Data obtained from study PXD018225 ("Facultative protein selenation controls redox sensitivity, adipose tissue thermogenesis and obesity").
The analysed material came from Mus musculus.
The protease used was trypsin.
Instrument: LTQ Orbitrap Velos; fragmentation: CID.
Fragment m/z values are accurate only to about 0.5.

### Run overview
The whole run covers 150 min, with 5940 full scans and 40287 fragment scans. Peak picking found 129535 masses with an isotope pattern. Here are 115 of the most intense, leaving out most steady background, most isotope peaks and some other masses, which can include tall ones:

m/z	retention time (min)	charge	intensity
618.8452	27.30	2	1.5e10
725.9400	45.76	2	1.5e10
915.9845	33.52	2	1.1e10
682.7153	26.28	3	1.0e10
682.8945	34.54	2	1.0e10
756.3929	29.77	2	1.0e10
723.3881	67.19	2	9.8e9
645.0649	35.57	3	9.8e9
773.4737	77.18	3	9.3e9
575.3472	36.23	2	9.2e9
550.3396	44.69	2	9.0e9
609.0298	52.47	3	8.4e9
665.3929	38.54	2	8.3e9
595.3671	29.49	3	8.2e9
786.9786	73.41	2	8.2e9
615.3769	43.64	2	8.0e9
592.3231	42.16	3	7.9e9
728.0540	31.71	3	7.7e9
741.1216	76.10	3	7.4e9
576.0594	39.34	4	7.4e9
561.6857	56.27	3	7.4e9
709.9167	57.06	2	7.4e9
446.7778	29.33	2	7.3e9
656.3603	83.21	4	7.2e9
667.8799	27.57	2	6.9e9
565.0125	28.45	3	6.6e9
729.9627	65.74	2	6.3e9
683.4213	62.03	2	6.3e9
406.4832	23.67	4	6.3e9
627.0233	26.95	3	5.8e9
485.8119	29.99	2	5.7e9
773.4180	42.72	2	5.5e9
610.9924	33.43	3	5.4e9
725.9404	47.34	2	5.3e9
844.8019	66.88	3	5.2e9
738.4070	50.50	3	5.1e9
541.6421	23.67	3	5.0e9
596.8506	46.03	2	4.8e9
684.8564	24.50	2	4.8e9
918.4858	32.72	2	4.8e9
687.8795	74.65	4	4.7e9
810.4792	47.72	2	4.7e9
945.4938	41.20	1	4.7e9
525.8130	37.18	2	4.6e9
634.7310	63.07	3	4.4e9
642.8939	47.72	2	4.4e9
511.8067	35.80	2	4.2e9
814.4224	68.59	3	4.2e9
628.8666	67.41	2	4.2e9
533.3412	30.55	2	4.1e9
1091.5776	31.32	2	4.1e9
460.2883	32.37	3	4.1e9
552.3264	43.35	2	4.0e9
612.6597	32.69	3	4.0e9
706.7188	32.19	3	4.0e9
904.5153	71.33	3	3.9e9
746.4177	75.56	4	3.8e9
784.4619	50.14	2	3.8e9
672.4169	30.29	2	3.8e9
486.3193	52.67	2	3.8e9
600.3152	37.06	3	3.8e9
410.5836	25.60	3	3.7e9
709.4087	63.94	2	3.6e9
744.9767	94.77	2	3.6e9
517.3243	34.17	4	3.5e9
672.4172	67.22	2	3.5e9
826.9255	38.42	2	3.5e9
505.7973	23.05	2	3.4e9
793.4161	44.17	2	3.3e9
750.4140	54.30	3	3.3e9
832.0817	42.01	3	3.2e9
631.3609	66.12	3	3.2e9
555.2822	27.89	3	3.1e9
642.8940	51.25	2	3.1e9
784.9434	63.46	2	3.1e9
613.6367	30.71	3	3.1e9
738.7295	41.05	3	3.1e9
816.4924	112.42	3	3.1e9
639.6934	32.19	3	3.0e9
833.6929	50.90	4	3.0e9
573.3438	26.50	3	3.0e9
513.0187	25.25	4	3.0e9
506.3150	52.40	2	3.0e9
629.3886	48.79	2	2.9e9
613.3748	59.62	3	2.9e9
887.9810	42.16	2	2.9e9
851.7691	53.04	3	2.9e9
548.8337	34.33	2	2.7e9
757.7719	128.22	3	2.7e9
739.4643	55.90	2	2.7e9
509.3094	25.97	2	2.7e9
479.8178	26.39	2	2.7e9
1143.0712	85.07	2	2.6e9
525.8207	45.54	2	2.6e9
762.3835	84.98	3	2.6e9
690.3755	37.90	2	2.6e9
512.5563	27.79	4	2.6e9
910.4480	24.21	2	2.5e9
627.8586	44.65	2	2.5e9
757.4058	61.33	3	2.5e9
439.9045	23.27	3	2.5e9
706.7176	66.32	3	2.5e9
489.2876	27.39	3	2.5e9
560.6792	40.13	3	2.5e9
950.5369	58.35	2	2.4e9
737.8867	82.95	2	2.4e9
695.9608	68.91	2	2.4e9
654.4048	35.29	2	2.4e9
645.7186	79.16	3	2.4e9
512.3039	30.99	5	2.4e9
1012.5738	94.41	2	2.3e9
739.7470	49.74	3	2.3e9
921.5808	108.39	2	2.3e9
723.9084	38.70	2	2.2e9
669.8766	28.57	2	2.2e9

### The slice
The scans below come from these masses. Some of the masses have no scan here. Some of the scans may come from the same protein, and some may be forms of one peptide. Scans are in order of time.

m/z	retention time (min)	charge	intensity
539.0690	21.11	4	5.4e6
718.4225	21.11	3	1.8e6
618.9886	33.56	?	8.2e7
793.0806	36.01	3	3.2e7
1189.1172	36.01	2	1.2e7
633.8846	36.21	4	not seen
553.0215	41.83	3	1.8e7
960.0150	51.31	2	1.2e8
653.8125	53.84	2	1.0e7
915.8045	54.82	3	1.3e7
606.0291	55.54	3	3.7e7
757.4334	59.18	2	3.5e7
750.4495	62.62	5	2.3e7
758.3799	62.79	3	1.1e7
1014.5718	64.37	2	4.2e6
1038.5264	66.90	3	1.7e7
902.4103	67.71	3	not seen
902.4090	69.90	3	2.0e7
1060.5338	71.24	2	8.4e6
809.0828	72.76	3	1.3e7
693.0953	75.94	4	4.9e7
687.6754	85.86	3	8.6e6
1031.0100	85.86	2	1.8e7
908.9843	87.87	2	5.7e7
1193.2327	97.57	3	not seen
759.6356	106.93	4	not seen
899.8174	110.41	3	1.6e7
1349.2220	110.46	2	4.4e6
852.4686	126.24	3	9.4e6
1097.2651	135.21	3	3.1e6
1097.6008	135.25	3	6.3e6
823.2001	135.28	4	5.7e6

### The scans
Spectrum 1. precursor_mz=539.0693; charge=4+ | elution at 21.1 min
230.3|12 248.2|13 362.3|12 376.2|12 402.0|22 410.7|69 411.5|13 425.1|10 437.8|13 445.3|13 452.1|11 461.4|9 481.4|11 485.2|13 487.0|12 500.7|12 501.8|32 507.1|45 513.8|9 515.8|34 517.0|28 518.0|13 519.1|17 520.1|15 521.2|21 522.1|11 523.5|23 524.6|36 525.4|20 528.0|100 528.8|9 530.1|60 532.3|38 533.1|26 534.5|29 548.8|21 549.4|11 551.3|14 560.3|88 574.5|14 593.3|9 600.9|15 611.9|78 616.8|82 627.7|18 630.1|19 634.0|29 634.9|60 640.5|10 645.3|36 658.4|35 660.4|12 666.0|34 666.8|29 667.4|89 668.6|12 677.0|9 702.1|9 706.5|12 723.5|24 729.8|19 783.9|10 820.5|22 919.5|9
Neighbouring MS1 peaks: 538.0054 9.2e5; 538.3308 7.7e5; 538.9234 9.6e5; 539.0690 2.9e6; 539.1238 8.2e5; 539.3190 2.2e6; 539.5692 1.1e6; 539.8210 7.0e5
Proposed sequence: [TMT6plex]-K[TMT6plex]ASESSALTPPTPRPR (99%)
Protein: MICAL-like protein 1 (Micall1, Q8BGT6)
Explained peaks: 723.5 -> y6; 820.5 -> y7; 410.7 -> y7²⁺; 461.4 -> y8²⁺; 783.9 -> y15²⁺; 658.4 -> b2; 437.8 -> b4²⁺; 481.4 -> b5²⁺; 560.3 -> b7²⁺; 616.8 -> b8²⁺; 667.4 -> b9²⁺; 640.5 -> y12²⁺ or b2-H2O

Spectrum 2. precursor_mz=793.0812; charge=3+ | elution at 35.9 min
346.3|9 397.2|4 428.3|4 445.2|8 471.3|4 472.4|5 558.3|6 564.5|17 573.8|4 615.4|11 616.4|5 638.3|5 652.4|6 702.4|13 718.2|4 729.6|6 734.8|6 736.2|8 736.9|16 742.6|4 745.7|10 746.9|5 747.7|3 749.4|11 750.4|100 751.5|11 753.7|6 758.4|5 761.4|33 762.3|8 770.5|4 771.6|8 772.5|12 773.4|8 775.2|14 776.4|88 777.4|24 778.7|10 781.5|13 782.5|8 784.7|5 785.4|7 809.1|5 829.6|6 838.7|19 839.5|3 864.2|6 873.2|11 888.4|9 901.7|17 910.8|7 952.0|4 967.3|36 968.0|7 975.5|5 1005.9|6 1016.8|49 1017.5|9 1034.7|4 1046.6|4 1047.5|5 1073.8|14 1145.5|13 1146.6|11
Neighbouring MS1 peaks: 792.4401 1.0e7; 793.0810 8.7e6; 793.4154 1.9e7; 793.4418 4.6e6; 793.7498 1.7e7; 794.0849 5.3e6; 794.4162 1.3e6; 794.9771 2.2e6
Proposed sequence: [TMT6plex]-SSLQQDGTVEQSVSSGLVNGR (90%)
Protein: MICAL-like protein 1 (Micall1, Q8BGT6)
Explained peaks: 346.3 -> y3; 445.2 -> y4; 558.3 -> y5; 615.4 -> y6; 702.4 -> y7; 975.5 -> y10; 1046.6 -> b8; 1145.5 -> b9; 838.7 -> b14²⁺; 967.3 -> b17²⁺; 1016.8 -> b18²⁺; 1073.8 -> b19²⁺; 428.3 -> y4-NH3; 772.5 -> y8-NH3; 901.7 -> b16-H2O²⁺; 745.7 -> y15²⁺ or b12²⁺; 888.4 -> y9 or b6; 616.4 -> y6 13C; 1146.6 -> b9 13C

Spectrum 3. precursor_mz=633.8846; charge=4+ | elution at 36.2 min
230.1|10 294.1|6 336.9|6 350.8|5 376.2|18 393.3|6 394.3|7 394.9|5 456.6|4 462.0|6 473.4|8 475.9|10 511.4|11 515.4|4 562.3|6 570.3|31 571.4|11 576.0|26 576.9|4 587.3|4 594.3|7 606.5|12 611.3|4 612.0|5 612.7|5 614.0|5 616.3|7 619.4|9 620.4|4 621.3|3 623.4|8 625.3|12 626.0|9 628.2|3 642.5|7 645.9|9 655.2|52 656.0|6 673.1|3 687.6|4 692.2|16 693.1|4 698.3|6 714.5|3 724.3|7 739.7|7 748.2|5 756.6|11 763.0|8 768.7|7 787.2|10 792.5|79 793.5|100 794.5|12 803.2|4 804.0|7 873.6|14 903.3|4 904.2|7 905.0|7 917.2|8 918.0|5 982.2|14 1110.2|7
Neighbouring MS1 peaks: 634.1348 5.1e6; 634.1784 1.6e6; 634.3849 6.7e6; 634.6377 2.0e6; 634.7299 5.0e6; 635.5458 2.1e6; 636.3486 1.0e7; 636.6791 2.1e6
Proposed sequence: [TMT6plex]-K[TMT6plex]LSYAEVC[Nethylmaleimide]QK[TMT6plex]PPK[TMT6plex] (99%)
Protein: La-related protein 4 (Larp4, Q8BWW4)
Explained peaks: 376.2 -> y1; 473.4 -> y2; 570.3 -> y3; 642.5 -> y6²⁺; 692.2 -> y7²⁺; 756.6 -> y8²⁺; 873.6 -> y10²⁺; 917.2 -> y11²⁺; 587.3 -> b1; 475.9 -> b4²⁺; 511.4 -> b5²⁺; 576.0 -> b6²⁺; 625.3 -> b7²⁺; 982.2 -> b10²⁺; 655.2 -> b10³⁺; 571.4 -> y3 13C

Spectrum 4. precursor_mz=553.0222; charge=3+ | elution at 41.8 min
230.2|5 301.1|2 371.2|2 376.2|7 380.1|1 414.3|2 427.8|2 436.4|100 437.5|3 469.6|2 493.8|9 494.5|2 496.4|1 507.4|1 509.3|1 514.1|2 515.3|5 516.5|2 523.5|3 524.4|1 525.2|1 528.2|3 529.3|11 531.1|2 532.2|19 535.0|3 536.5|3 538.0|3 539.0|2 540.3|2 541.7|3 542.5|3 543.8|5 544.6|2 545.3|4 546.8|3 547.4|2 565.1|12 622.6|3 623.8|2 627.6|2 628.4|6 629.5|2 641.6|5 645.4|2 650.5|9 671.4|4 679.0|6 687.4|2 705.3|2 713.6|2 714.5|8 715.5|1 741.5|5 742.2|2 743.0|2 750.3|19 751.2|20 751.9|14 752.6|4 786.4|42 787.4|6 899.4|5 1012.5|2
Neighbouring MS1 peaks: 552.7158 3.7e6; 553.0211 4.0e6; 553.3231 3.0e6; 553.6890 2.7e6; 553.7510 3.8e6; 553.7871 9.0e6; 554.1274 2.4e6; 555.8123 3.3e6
Proposed sequence: [TMT6plex]-ALQEDILLRK[TMT6plex] (99%)
Protein: Dystonin (Dst, Q91ZU6)
Explained peaks: 376.2 -> y1; 532.2 -> y2; 645.4 -> y3; 436.4 -> y5²⁺; 493.8 -> y6²⁺; 622.6 -> y8²⁺; 679.0 -> y9²⁺; 301.1 -> b1; 414.3 -> b2; 671.4 -> b4; 786.4 -> b5; 899.4 -> b6; 1012.5 -> b7; 515.3 -> y2-NH3; 628.4 -> y3-NH3; 741.5 -> y4-NH3; 629.5 -> y3-NH3 13C; 787.4 -> b5 13C

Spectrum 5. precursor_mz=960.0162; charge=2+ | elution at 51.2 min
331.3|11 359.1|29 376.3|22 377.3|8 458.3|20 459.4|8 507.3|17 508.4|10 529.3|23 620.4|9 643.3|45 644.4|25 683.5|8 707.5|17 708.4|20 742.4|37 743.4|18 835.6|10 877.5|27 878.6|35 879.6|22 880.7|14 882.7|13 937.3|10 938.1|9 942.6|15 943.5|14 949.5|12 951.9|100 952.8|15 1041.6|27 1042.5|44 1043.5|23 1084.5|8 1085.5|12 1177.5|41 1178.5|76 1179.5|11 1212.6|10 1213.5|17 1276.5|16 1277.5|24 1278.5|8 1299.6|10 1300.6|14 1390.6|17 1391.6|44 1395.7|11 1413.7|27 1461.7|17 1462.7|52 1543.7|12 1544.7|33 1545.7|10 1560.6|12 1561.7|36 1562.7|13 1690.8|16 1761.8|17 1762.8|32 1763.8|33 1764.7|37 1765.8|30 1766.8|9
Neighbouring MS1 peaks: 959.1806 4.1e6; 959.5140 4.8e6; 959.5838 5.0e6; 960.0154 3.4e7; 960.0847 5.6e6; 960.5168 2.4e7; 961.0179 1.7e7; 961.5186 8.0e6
Proposed sequence: [TMT6plex]-EVANVC[Nethylmaleimide]NQSLMK[TMT6plex] (99%)
Protein: Protein VAC14 homolog (Vac14, Q80WQ2)
Explained peaks: 376.3 -> y1; 507.3 -> y2; 620.4 -> y3; 707.5 -> y4; 835.6 -> y5; 949.5 -> y6; 1177.5 -> y7; 1390.6 -> y9; 1461.7 -> y10; 1560.6 -> y11; 359.1 -> b1; 458.3 -> b2; 529.3 -> b3; 643.3 -> b4; 742.4 -> b5; 1084.5 -> b7; 1212.6 -> b8; 1299.6 -> b9; 1543.7 -> b11; 1395.7 -> b10-NH3; 331.3 -> a1; 951.9 -> precursor-NH3²⁺; 459.4 -> b2 13C; 644.4 -> b4 13C; 743.4 -> b5 13C

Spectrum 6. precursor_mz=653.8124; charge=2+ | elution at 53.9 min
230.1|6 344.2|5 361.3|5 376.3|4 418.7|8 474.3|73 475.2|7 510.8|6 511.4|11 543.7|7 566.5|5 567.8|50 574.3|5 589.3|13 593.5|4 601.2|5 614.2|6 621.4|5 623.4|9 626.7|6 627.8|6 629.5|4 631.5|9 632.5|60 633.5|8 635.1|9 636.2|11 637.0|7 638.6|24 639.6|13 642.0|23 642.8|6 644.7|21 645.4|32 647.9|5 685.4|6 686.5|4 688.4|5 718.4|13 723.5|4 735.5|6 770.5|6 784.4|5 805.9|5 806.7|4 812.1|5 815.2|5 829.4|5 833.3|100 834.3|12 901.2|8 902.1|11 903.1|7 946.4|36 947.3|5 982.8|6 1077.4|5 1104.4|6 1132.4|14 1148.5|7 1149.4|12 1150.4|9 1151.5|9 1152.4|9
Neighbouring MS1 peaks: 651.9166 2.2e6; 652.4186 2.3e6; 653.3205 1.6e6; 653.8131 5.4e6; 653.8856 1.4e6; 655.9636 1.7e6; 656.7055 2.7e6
Proposed sequence: [TMT6plex]-MC[Nethylmaleimide]EDLWR (99%)
Protein: UDP-glucose 4-epimerase (Gale, Q8R059)
Explained peaks: 474.3 -> y3; 946.4 -> y6; 833.3 -> b4; 1132.4 -> b6; 344.2 -> y2-NH3; 589.3 -> b2 or y4; 718.4 -> y5 or b3; 644.7 -> precursor-H2O²⁺; 475.2 -> y3 13C; 834.3 -> b4 13C; 947.3 -> y6 13C

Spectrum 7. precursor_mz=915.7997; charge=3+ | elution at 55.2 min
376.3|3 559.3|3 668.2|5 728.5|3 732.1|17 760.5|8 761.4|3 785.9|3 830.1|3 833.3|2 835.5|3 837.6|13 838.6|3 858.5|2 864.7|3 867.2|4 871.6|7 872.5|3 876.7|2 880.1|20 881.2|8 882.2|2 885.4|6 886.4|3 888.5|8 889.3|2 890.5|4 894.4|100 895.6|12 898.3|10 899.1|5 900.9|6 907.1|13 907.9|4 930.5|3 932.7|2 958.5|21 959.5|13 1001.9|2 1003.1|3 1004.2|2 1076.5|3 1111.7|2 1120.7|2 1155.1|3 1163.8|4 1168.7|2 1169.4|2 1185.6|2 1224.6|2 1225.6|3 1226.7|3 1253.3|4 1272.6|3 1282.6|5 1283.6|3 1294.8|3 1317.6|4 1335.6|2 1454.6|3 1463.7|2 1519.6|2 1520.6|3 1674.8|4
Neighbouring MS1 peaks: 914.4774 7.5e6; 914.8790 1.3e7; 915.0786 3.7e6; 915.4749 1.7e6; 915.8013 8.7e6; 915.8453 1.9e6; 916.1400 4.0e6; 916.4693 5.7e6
Proposed sequence: no confident match

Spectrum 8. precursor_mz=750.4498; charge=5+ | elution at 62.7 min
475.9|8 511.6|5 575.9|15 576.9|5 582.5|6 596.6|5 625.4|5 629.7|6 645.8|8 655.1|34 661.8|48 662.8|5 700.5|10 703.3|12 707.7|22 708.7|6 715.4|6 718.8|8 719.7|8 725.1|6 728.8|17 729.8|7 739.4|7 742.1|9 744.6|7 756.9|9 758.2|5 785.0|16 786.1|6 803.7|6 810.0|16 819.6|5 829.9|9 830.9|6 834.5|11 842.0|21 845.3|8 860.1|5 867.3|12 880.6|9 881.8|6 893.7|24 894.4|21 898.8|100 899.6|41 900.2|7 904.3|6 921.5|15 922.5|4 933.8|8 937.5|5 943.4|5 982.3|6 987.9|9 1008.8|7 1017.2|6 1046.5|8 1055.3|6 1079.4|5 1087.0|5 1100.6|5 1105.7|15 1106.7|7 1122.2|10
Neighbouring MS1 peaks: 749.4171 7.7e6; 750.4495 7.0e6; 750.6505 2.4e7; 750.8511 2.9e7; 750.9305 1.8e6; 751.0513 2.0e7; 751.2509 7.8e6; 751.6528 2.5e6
Proposed sequence: [TMT6plex]-K[TMT6plex]LSYAEVC[Nethylmaleimide]QK[TMT6plex]PPK[TMT6plex]EPSPVLVQPLR (99%)
Protein: La-related protein 4 (Larp4, Q8BWW4)
Explained peaks: 921.5 -> y8; 1105.7 -> y10; 893.7 -> y14²⁺; 933.8 -> y20³⁺; 700.5 -> b2; 475.9 -> b4²⁺; 575.9 -> b6²⁺; 1122.2 -> b21³⁺; 922.5 -> y8 13C; 1106.7 -> y10 13C

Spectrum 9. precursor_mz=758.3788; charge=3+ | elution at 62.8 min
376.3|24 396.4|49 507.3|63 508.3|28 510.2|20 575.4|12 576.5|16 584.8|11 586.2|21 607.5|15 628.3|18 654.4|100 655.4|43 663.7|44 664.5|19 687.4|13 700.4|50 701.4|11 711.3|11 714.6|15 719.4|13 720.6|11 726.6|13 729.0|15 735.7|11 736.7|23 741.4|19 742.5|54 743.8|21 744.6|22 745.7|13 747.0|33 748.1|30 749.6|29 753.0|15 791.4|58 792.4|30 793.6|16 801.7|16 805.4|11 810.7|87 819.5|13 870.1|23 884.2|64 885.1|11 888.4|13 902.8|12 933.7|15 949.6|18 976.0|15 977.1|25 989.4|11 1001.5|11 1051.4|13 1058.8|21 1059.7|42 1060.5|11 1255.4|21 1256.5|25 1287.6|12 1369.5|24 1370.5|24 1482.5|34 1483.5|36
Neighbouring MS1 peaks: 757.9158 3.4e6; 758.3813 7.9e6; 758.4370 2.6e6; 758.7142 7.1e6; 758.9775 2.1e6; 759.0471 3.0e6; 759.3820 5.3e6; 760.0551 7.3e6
Proposed sequence: [TMT6plex]-VQEYC[Nethylmaleimide]YDNIHFMK[TMT6plex] (99%)
Protein: eIF5-mimic protein 1 (Bzw2, Q91VK1)
Explained peaks: 376.3 -> y1; 507.3 -> y2; 654.4 -> y3; 791.4 -> y4; 396.4 -> y4²⁺; 510.2 -> y6²⁺; 586.2 -> b3; 1255.4 -> b7; 628.3 -> b7²⁺; 1369.5 -> b8; 810.7 -> b10²⁺; 884.2 -> b11²⁺; 949.6 -> b12²⁺; 1001.5 -> y6-NH3; 508.3 -> y2 13C; 655.4 -> y3 13C; 792.4 -> y4 13C; 1370.5 -> b8 13C

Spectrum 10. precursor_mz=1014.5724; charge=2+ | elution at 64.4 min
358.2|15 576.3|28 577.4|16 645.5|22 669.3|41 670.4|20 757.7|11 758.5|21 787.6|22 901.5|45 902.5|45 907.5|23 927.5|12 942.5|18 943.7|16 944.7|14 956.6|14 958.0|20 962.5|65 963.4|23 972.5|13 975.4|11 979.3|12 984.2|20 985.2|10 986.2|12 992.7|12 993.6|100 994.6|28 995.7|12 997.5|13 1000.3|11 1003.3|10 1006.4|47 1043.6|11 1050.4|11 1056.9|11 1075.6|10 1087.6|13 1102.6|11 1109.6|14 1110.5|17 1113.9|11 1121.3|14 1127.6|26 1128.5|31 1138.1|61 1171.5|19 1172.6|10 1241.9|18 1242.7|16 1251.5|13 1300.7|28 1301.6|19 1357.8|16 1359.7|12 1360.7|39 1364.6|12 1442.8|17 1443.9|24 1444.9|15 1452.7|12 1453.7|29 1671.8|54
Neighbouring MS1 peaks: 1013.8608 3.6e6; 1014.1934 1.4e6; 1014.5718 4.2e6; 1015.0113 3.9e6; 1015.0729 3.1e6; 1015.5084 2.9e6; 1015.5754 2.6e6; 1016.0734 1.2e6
Proposed sequence: [TMT6plex]-QPVDEESIPLDLK[TMT6plex]S (99%)
Protein: Nucleotide sugar transporter SLC35D2 (Slc35d2, Q762D5)
Explained peaks: 576.3 -> y3; 901.5 -> y6; 1359.7 -> y10; 358.2 -> b1; 669.3 -> b4; 927.5 -> b6; 1127.6 -> b8; 1452.7 -> b11; 962.5 -> b13²⁺; 1109.6 -> b8-H2O; 1110.5 -> b8-NH3; 1006.4 -> precursor-NH3²⁺; 670.4 -> b4 13C

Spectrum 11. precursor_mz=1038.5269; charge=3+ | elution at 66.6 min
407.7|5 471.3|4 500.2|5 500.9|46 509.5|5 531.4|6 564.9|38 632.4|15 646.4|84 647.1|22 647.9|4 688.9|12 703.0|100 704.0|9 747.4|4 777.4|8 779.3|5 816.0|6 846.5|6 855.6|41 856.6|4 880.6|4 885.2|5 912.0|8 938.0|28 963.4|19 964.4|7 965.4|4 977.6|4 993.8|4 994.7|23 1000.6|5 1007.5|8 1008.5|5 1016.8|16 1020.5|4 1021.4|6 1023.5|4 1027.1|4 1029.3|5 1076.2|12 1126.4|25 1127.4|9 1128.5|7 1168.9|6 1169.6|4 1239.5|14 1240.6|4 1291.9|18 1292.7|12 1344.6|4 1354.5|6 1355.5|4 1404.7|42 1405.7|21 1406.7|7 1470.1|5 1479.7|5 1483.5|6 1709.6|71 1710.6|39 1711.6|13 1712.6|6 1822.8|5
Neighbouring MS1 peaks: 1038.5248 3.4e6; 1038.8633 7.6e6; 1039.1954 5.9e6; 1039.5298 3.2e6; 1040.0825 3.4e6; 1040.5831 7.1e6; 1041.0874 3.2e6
Proposed sequence: [TMT6plex]-K[TMT6plex]VQADQYIPEEDIYGEMDNIER (99%)
Protein: MICAL-like protein 1 (Micall1, Q8BGT6)
Explained peaks: 646.4 -> y5; 777.4 -> y6; 963.4 -> y8; 1126.4 -> y9; 1239.5 -> y10; 1354.5 -> y11; 1483.5 -> y12; 1709.6 -> y14; 855.6 -> y14²⁺; 1822.8 -> y15; 912.0 -> y15²⁺; 407.7 -> b3²⁺; 1000.6 -> b5; 500.9 -> b5²⁺; 564.9 -> b6²⁺; 1404.7 -> b8; 703.0 -> b8²⁺; 816.0 -> b10²⁺; 880.6 -> b11²⁺; 938.0 -> b12²⁺; 994.7 -> b13²⁺; 1076.2 -> b14²⁺; 1470.1 -> b21²⁺; 1291.9 -> b18²⁺ or b7; 964.4 -> y8 13C; 1127.4 -> y9 13C; 1240.6 -> y10 13C; 1355.5 -> y11 13C; 1710.6 -> y14 13C

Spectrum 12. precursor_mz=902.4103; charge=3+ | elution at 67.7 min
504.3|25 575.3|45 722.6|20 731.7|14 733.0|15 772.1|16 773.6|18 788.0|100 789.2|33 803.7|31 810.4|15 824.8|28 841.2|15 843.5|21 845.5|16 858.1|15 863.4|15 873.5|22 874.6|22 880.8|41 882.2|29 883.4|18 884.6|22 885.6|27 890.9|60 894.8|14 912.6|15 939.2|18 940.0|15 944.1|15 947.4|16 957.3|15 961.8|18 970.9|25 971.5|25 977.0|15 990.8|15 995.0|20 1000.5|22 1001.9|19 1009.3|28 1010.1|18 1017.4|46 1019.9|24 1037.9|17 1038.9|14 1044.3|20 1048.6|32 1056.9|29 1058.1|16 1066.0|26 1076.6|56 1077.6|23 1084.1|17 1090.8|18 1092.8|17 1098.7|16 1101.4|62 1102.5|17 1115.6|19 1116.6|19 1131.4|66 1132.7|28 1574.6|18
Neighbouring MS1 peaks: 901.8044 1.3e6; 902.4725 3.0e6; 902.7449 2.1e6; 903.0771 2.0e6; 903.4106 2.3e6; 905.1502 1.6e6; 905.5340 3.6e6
Proposed sequence: [TMT6plex]-EGIC[Nethylmaleimide]GSC[Nethylmaleimide]AM[Oxidation]NINGGNTLAC[Nethylmaleimide]TR (90%)
Protein: Succinate dehydrogenase [ubiquinone] iron-sulfur subunit, mitochondrial (Sdhb, Q9CQA3)
Explained peaks: 504.3 -> y3; 575.3 -> y4; 1017.4 -> y9; 1131.4 -> y10; 731.7 -> b10²⁺; 1574.6 -> b11; 788.0 -> b11²⁺; 1009.3 -> b16²⁺; 1066.0 -> b17²⁺; 1101.4 -> b18²⁺; 873.5 -> b13²⁺ or a6; 1000.5 -> b16-H2O²⁺ or y9-NH3

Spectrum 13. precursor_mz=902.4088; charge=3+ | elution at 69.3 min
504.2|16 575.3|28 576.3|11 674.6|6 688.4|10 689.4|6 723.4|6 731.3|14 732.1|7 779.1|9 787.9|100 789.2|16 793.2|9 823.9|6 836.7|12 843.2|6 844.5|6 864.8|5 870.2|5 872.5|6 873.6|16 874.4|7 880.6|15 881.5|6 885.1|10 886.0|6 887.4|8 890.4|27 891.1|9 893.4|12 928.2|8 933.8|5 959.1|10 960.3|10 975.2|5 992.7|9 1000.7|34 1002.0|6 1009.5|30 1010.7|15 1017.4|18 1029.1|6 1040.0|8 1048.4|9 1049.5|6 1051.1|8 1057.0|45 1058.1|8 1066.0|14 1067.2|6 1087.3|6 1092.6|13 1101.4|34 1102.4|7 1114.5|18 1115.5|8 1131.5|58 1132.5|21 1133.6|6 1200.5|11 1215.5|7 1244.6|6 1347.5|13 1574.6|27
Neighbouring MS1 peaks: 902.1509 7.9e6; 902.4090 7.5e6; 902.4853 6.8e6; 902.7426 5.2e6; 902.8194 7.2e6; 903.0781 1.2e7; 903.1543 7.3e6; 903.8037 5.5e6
The same precursor as scan 12, but 2 min later. Recurring here: that scan's b11²⁺, b16²⁺, b17²⁺, b18²⁺, y3, y4, y9 and y10.
Proposed sequence: [TMT6plex]-EGIC[Nethylmaleimide]GSC[Nethylmaleimide]AM[Oxidation]NINGGNTLAC[Nethylmaleimide]TR (99%)
Protein: Succinate dehydrogenase [ubiquinone] iron-sulfur subunit, mitochondrial (Sdhb, Q9CQA3)
Explained peaks: 504.2 -> y3; 575.3 -> y4; 688.4 -> y5; 1017.4 -> y9; 1131.5 -> y10; 1244.6 -> y11; 1200.5 -> b8; 1347.5 -> b9; 731.3 -> b10²⁺; 1574.6 -> b11; 787.9 -> b11²⁺; 873.6 -> b13²⁺; 959.1 -> b15²⁺; 1009.5 -> b16²⁺; 1066.0 -> b17²⁺; 1101.4 -> b18²⁺; 1215.5 -> b19²⁺; 1114.5 -> y10-NH3; 779.1 -> b11-H2O²⁺; 1000.7 -> b16-H2O²⁺; 1057.0 -> b17-H2O²⁺; 1092.6 -> b18-H2O²⁺; 576.3 -> y4 13C; 1115.5 -> y10-NH3 13C; 1132.5 -> y10 13C

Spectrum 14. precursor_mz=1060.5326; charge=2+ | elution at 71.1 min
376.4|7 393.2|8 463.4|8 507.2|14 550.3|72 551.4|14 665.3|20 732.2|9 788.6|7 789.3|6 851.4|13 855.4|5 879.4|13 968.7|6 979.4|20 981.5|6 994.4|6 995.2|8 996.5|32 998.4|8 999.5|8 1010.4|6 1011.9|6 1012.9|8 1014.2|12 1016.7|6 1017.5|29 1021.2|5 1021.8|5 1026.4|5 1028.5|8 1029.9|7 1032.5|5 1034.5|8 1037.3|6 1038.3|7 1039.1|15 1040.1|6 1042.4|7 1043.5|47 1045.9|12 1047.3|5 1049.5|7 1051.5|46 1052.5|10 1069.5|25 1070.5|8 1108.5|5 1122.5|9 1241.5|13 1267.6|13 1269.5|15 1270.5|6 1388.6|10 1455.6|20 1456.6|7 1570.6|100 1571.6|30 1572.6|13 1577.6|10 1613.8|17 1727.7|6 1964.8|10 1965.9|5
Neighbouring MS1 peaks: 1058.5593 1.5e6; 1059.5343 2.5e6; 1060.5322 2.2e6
Proposed sequence: [TMT6plex]-YNPQFGDAFWNSSK[TMT6plex] isolated at M+1 (85%) or another sequence or form (15%)
Explained peaks: 376.4 -> y1; 463.4 -> y2; 550.3 -> y3; 393.2 -> b1; 507.2 -> b2; 732.2 -> b4; 879.4 -> b5; 1122.5 -> b8; 1269.5 -> b9; 1455.6 -> b10; 979.4 -> y6-H2O; 1034.5 -> b7-NH3; 851.4 -> a5; 1241.5 -> a9; 551.4 -> y3 13C; 1270.5 -> b9 13C; 1456.6 -> b10 13C

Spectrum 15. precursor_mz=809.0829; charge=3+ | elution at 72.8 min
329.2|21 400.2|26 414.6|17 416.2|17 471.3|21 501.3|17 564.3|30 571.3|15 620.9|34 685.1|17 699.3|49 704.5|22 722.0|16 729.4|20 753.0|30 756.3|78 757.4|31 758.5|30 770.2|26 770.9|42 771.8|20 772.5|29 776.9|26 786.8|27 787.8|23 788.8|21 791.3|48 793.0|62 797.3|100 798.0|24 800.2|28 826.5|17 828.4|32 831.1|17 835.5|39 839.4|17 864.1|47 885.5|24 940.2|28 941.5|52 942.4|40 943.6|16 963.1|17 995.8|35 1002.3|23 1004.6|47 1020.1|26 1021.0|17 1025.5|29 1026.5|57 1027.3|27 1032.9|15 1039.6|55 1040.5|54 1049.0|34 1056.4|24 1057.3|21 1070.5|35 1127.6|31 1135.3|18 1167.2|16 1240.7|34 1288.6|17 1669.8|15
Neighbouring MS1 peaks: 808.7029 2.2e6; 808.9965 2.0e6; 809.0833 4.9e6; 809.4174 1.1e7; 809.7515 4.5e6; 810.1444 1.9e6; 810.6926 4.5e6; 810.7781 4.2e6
Proposed sequence: [TMT6plex]-GPELMAIEGLENGEGPTTAGPR (99%)
Protein: Caskin-2 (Caskin2, Q8VHK1)
Explained peaks: 329.2 -> y3; 400.2 -> y4; 501.3 -> y5; 699.3 -> y7; 756.3 -> y8; 885.5 -> y9; 942.4 -> y10; 1056.4 -> y11; 828.4 -> b6; 941.5 -> b7; 1070.5 -> b8; 1127.6 -> b9; 564.3 -> b9²⁺; 1240.7 -> b10; 620.9 -> b10²⁺; 770.9 -> b13²⁺; 1669.8 -> b14; 835.5 -> b14²⁺; 864.1 -> b15²⁺; 963.1 -> b17²⁺; 1049.0 -> b19²⁺; 1004.6 -> b18-H2O²⁺; 729.4 -> a5; 826.5 -> b14-H2O²⁺ or y17-NH3²⁺; 943.6 -> y10 13C

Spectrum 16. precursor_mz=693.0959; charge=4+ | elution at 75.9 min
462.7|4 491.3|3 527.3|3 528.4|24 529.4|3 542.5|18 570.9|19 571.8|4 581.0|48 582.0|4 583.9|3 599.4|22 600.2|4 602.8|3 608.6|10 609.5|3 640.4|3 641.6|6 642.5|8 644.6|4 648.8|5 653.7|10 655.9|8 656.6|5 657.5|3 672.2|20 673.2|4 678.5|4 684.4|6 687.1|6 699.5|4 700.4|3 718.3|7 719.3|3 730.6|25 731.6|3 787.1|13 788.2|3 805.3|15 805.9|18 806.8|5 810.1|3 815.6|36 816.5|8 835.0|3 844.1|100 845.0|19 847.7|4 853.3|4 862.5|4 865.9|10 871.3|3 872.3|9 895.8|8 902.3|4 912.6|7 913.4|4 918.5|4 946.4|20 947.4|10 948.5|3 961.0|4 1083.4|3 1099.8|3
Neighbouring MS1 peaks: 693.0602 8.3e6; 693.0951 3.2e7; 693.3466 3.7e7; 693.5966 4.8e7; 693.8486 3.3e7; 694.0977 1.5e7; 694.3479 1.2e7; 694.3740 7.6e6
Proposed sequence: [TMT6plex]-IFC[Nethylmaleimide]C[Nethylmaleimide]HGGLSPDLQSMEQIRR (99%)
Protein: Serine/threonine-protein phosphatase PP1-beta catalytic subunit (Ppp1cb, P62141) (or a close relative)
Explained peaks: 581.0 -> y9²⁺; 730.6 -> y12²⁺; 787.1 -> y13²⁺; 815.6 -> y14²⁺; 844.1 -> y15²⁺; 912.6 -> y16²⁺; 718.3 -> b3; 946.4 -> b4; 1083.4 -> b5; 542.5 -> b5²⁺; 570.9 -> b6²⁺; 599.4 -> b7²⁺; 655.9 -> b8²⁺; 805.3 -> b11²⁺; 865.9 -> b19³⁺; 719.3 -> b3 13C; 947.4 -> b4 13C

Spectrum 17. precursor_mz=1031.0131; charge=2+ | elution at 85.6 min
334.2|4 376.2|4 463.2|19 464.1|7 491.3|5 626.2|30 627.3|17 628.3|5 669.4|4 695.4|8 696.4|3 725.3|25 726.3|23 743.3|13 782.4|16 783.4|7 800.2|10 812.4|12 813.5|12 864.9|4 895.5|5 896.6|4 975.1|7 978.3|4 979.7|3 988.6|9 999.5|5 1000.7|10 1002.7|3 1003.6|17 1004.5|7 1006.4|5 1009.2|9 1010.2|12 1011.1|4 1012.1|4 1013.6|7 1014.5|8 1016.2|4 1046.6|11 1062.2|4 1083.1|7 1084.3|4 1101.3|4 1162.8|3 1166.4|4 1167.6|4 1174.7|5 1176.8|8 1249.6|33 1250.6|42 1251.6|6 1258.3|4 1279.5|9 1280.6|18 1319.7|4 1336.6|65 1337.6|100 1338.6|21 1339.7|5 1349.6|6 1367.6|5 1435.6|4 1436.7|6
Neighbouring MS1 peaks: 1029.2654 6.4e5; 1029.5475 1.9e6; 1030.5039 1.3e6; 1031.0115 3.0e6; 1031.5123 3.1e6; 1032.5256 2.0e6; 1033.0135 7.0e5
Proposed sequence: [Acetyl]-AGYEYVSPEQLSGFDK[TMT6plex] (99%)
Protein: Ethanolaminephosphotransferase 1 (Selenoi, Q80TA1)
Explained peaks: 376.2 -> y1; 491.3 -> y2; 695.4 -> y4; 782.4 -> y5; 895.5 -> y6; 1249.6 -> y9; 1336.6 -> y10; 800.2 -> y12²⁺; 334.2 -> b3; 463.2 -> b4; 626.2 -> b5; 725.3 -> b6; 812.4 -> b7; 1166.4 -> b10; 1279.5 -> b11; 1006.4 -> y7-NH3; 1319.7 -> y10-NH3; 1349.6 -> b12-NH3; 464.1 -> b4 13C; 696.4 -> y4 13C; 783.4 -> y5 13C

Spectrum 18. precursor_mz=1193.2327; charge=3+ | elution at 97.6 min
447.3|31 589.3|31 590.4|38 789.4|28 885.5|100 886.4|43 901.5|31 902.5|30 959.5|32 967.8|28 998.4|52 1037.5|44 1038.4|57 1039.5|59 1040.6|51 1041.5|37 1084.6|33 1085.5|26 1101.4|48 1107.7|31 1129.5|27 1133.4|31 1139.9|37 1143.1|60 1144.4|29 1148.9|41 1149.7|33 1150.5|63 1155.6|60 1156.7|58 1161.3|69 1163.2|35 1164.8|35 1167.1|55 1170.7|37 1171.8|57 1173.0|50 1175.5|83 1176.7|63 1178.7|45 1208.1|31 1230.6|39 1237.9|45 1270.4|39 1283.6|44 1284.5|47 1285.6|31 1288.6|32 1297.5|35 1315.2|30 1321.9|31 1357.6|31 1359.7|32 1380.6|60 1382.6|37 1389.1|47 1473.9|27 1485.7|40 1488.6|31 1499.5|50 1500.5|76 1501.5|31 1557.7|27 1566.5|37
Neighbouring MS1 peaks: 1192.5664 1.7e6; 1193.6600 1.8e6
Proposed sequence: unidentified

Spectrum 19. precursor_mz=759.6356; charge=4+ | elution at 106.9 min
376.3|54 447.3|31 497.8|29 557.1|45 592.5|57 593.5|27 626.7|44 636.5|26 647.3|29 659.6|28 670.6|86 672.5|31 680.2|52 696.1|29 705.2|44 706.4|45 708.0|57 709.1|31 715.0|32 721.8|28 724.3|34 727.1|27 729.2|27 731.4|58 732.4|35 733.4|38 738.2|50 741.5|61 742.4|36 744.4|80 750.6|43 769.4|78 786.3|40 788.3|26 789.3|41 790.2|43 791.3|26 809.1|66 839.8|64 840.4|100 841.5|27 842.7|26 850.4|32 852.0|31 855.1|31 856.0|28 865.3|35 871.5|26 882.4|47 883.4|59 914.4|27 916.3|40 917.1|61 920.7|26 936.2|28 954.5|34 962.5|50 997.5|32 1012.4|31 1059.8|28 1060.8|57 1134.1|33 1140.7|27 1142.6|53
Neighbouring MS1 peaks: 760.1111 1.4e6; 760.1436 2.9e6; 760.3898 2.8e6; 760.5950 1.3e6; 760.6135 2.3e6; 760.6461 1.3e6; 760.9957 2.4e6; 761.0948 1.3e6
Proposed sequence: [TMT6plex]-DLEVLAEIASSPAGQTDDPGAPDGPDLR (90%)
Protein: Protein VAC14 homolog (Vac14, Q80WQ2)
Explained peaks: 672.5 -> y6; 769.4 -> y7; 840.4 -> y8; 497.8 -> y10²⁺; 839.8 -> y17²⁺; 883.4 -> y18²⁺; 962.5 -> y20²⁺; 1134.1 -> b21²⁺; 841.5 -> y8 13C

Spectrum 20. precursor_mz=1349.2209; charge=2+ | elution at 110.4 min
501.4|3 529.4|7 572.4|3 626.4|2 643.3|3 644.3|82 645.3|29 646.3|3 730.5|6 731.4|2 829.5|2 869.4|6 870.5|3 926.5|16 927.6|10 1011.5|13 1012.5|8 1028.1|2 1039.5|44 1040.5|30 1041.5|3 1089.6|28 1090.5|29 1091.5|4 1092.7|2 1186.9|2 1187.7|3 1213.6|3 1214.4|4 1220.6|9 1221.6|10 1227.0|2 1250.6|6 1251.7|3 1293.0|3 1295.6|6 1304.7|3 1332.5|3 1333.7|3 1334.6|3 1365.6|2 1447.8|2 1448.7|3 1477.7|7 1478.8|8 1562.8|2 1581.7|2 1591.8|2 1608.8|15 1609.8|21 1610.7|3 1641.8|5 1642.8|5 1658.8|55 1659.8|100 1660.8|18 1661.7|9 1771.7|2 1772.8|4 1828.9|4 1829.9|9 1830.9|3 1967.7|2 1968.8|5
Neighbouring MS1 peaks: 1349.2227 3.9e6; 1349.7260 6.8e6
Proposed sequence: [TMT6plex]-IGEDPQGIPNNLMPYVSQVAIGR (99%)
Protein: UDP-glucose 4-epimerase (Gale, Q8R059)
Explained peaks: 643.3 -> y6; 730.5 -> y7; 829.5 -> y8; 1089.6 -> y10; 1220.6 -> y11; 1333.7 -> y12; 1447.8 -> y13; 1658.8 -> y15; 1828.9 -> y17; 529.4 -> b3; 644.3 -> b4; 869.4 -> b6; 926.5 -> b7; 1039.5 -> b8; 1250.6 -> b10; 1477.7 -> b12; 1608.8 -> b13; 1641.8 -> y15-NH3; 1591.8 -> b13-NH3; 501.4 -> a3; 1011.5 -> a8; 645.3 -> b4 13C; 731.4 -> y7 13C; 870.5 -> b6 13C; 927.6 -> b7 13C; 1040.5 -> b8 13C; 1251.7 -> b10 13C; 1334.6 -> y12 13C; 1478.8 -> b12 13C; 1642.8 -> y15-NH3 13C

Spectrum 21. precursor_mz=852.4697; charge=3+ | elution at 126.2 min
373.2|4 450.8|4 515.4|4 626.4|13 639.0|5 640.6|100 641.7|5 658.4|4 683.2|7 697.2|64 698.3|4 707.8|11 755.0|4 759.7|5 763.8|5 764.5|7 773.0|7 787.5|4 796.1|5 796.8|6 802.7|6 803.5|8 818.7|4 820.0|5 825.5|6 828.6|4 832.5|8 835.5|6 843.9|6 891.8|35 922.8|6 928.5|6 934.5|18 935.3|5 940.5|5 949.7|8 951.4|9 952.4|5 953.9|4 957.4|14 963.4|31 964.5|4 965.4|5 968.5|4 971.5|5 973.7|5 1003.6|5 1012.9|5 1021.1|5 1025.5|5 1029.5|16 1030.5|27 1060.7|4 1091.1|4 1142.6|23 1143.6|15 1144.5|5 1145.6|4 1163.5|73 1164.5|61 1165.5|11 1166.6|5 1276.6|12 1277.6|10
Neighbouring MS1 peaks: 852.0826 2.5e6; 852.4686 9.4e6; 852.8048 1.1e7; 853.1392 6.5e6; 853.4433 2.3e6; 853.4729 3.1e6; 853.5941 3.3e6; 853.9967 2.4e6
Proposed sequence: [TMT6plex]-SVIELEELHLPDSC[Nethylmaleimide]FLK[TMT6plex] (90%)
Protein: Protein CMSS1 (Cmss1, Q9CZT6)
Explained peaks: 951.4 -> y5; 1163.5 -> y7; 1276.6 -> y8; 639.0 -> y8²⁺; 707.8 -> y9²⁺; 763.8 -> y10²⁺; 828.6 -> y11²⁺; 658.4 -> b4; 1029.5 -> b7; 1142.6 -> b8; 640.6 -> b9²⁺; 697.2 -> b10²⁺; 934.5 -> y5-NH3; 935.3 -> y5-NH3 13C; 952.4 -> y5 13C; 1143.6 -> b8 13C; 1164.5 -> y7 13C; 1277.6 -> y8 13C

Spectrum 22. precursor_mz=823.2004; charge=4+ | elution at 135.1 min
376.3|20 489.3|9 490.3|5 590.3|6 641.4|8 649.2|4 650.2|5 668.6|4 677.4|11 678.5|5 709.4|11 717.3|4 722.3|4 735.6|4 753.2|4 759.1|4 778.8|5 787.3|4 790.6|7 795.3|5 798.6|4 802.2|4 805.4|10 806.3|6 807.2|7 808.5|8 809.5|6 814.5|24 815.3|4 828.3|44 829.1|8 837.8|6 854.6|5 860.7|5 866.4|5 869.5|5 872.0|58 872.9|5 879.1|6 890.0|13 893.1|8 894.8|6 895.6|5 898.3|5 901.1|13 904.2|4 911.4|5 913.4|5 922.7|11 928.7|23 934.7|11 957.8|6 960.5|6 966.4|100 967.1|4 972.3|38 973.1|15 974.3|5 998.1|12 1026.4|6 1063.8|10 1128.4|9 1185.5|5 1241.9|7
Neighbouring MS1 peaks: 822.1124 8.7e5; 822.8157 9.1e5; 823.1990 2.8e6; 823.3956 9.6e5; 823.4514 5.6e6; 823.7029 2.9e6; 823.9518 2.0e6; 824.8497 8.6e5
Proposed sequence: [TMT6plex]-LC[Nethylmaleimide]EEEAVIADK[TMT6plex]NNIENLMSTLK[TMT6plex] (99%)
Protein: Dystonin (Dst, Q91ZU6)
Explained peaks: 376.3 -> y1; 489.3 -> y2; 590.3 -> y3; 677.4 -> y4; 808.5 -> y5; 893.1 -> b11²⁺; 1063.8 -> b14²⁺; 998.1 -> b13-H2O²⁺; 1128.4 -> b15²⁺ or b7; 678.5 -> y4 13C

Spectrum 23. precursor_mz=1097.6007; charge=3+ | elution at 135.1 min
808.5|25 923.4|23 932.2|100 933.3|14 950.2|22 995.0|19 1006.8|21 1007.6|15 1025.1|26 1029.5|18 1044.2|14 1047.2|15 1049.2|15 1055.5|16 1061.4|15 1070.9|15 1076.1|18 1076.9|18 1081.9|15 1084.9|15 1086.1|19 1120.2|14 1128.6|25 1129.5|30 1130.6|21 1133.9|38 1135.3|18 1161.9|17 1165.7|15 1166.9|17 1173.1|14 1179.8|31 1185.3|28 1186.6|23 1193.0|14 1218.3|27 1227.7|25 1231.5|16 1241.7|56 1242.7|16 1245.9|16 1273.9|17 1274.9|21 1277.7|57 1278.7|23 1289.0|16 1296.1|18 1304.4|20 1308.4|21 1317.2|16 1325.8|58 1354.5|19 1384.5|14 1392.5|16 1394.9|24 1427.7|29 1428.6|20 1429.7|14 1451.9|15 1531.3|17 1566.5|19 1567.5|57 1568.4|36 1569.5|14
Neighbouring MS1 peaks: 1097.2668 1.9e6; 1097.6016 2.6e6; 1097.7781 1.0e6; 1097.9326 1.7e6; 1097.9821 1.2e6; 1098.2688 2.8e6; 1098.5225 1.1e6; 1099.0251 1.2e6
Proposed sequence: [TMT6plex]-LC[Nethylmaleimide]EEEAVIADK[TMT6plex]NNIENLMSTLK[TMT6plex] isolated at M+1 (95%)
Protein: Dystonin (Dst, Q91ZU6)
Explained peaks: 808.5 -> y5; 1277.7 -> y9; 932.2 -> y12²⁺; 1025.1 -> y14²⁺; 1081.9 -> y15²⁺; 1166.9 -> y17²⁺; 1231.5 -> y18²⁺; 1029.5 -> b6; 1128.6 -> b7; 1427.7 -> b10; 950.2 -> b12²⁺; 1185.3 -> b16²⁺; 1241.7 -> b8 or b17²⁺; 1278.7 -> y9 13C; 1428.6 -> b10 13C

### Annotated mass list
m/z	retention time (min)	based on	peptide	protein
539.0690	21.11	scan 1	[TMT6plex]-K[TMT6plex]ASESSALTPPTPRPR	Micall1
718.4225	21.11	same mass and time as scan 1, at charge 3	[TMT6plex]-K[TMT6plex]ASESSALTPPTPRPR	Micall1
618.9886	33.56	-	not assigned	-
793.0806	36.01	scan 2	[TMT6plex]-SSLQQDGTVEQSVSSGLVNGR	Micall1
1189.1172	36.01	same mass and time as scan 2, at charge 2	[TMT6plex]-SSLQQDGTVEQSVSSGLVNGR	Micall1
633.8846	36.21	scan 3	[TMT6plex]-K[TMT6plex]LSYAEVC[Nethylmaleimide]QK[TMT6plex]PPK[TMT6plex]	Larp4
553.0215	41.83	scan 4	[TMT6plex]-ALQEDILLRK[TMT6plex]	Dst
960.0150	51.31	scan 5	[TMT6plex]-EVANVC[Nethylmaleimide]NQSLMK[TMT6plex]	Vac14
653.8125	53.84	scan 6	[TMT6plex]-MC[Nethylmaleimide]EDLWR	Gale
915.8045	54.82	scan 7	not assigned	-
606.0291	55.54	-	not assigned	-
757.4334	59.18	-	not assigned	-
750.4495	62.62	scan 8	[TMT6plex]-K[TMT6plex]LSYAEVC[Nethylmaleimide]QK[TMT6plex]PPK[TMT6plex]EPSPVLVQPLR	Larp4
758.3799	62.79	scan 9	[TMT6plex]-VQEYC[Nethylmaleimide]YDNIHFMK[TMT6plex]	Bzw2
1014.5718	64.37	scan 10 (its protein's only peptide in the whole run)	[TMT6plex]-QPVDEESIPLDLK[TMT6plex]S	Slc35d2 (rests on one peptide)
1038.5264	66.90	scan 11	[TMT6plex]-K[TMT6plex]VQADQYIPEEDIYGEMDNIER	Micall1
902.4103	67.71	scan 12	[TMT6plex]-EGIC[Nethylmaleimide]GSC[Nethylmaleimide]AM[Oxidation]NINGGNTLAC[Nethylmaleimide]TR	Sdhb
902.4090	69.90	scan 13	[TMT6plex]-EGIC[Nethylmaleimide]GSC[Nethylmaleimide]AM[Oxidation]NINGGNTLAC[Nethylmaleimide]TR	Sdhb
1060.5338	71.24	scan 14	[TMT6plex]-YNPQFGDAFWNSSK[TMT6plex] isolated at M+1	-
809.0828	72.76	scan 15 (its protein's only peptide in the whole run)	[TMT6plex]-GPELMAIEGLENGEGPTTAGPR	Caskin2 (rests on one peptide)
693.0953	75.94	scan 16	[TMT6plex]-IFC[Nethylmaleimide]C[Nethylmaleimide]HGGLSPDLQSMEQIRR	Ppp1cb (or a close relative)
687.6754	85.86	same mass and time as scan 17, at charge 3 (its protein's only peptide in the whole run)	[Acetyl]-AGYEYVSPEQLSGFDK[TMT6plex]	Selenoi (rests on one peptide)
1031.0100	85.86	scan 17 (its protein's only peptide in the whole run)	[Acetyl]-AGYEYVSPEQLSGFDK[TMT6plex]	Selenoi (rests on one peptide)
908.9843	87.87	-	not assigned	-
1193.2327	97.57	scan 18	not assigned	-
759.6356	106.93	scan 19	[TMT6plex]-DLEVLAEIASSPAGQTDDPGAPDGPDLR	Vac14
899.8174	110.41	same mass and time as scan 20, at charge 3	[TMT6plex]-IGEDPQGIPNNLMPYVSQVAIGR	Gale
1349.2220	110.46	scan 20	[TMT6plex]-IGEDPQGIPNNLMPYVSQVAIGR	Gale
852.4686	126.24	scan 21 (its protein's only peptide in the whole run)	[TMT6plex]-SVIELEELHLPDSC[Nethylmaleimide]FLK[TMT6plex]	Cmss1 (rests on one peptide)
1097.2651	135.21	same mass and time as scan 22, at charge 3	[TMT6plex]-LC[Nethylmaleimide]EEEAVIADK[TMT6plex]NNIENLMSTLK[TMT6plex]	Dst
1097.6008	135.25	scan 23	[TMT6plex]-LC[Nethylmaleimide]EEEAVIADK[TMT6plex]NNIENLMSTLK[TMT6plex] isolated at M+1	Dst
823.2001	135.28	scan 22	[TMT6plex]-LC[Nethylmaleimide]EEEAVIADK[TMT6plex]NNIENLMSTLK[TMT6plex]	Dst

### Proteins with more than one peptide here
- Scans 1, 2 and 11: 3 peptides of MICAL-like protein 1 (Micall1, Q8BGT6). These scans cover residues 303-339 and 679-700 of its 870 residues.
- Scans 3 and 8: 2 peptides of La-related protein 4 (Larp4, Q8BWW4). These scans cover residues 611-634 of its 719 residues.
- Scans 4, 22 and 23: 2 peptides of Dystonin (Dst, Q91ZU6). These scans cover residues 1194-1215 and 5477-5486 of its 7393 residues.
- Scans 5 and 19: 2 peptides of Protein VAC14 homolog (Vac14, Q80WQ2). These scans cover residues 319-330 and 462-489 of its 782 residues.
- Scans 6 and 20: 2 peptides of UDP-glucose 4-epimerase (Gale, Q8R059). These scans cover residues 196-218 and 328-334 of its 347 residues.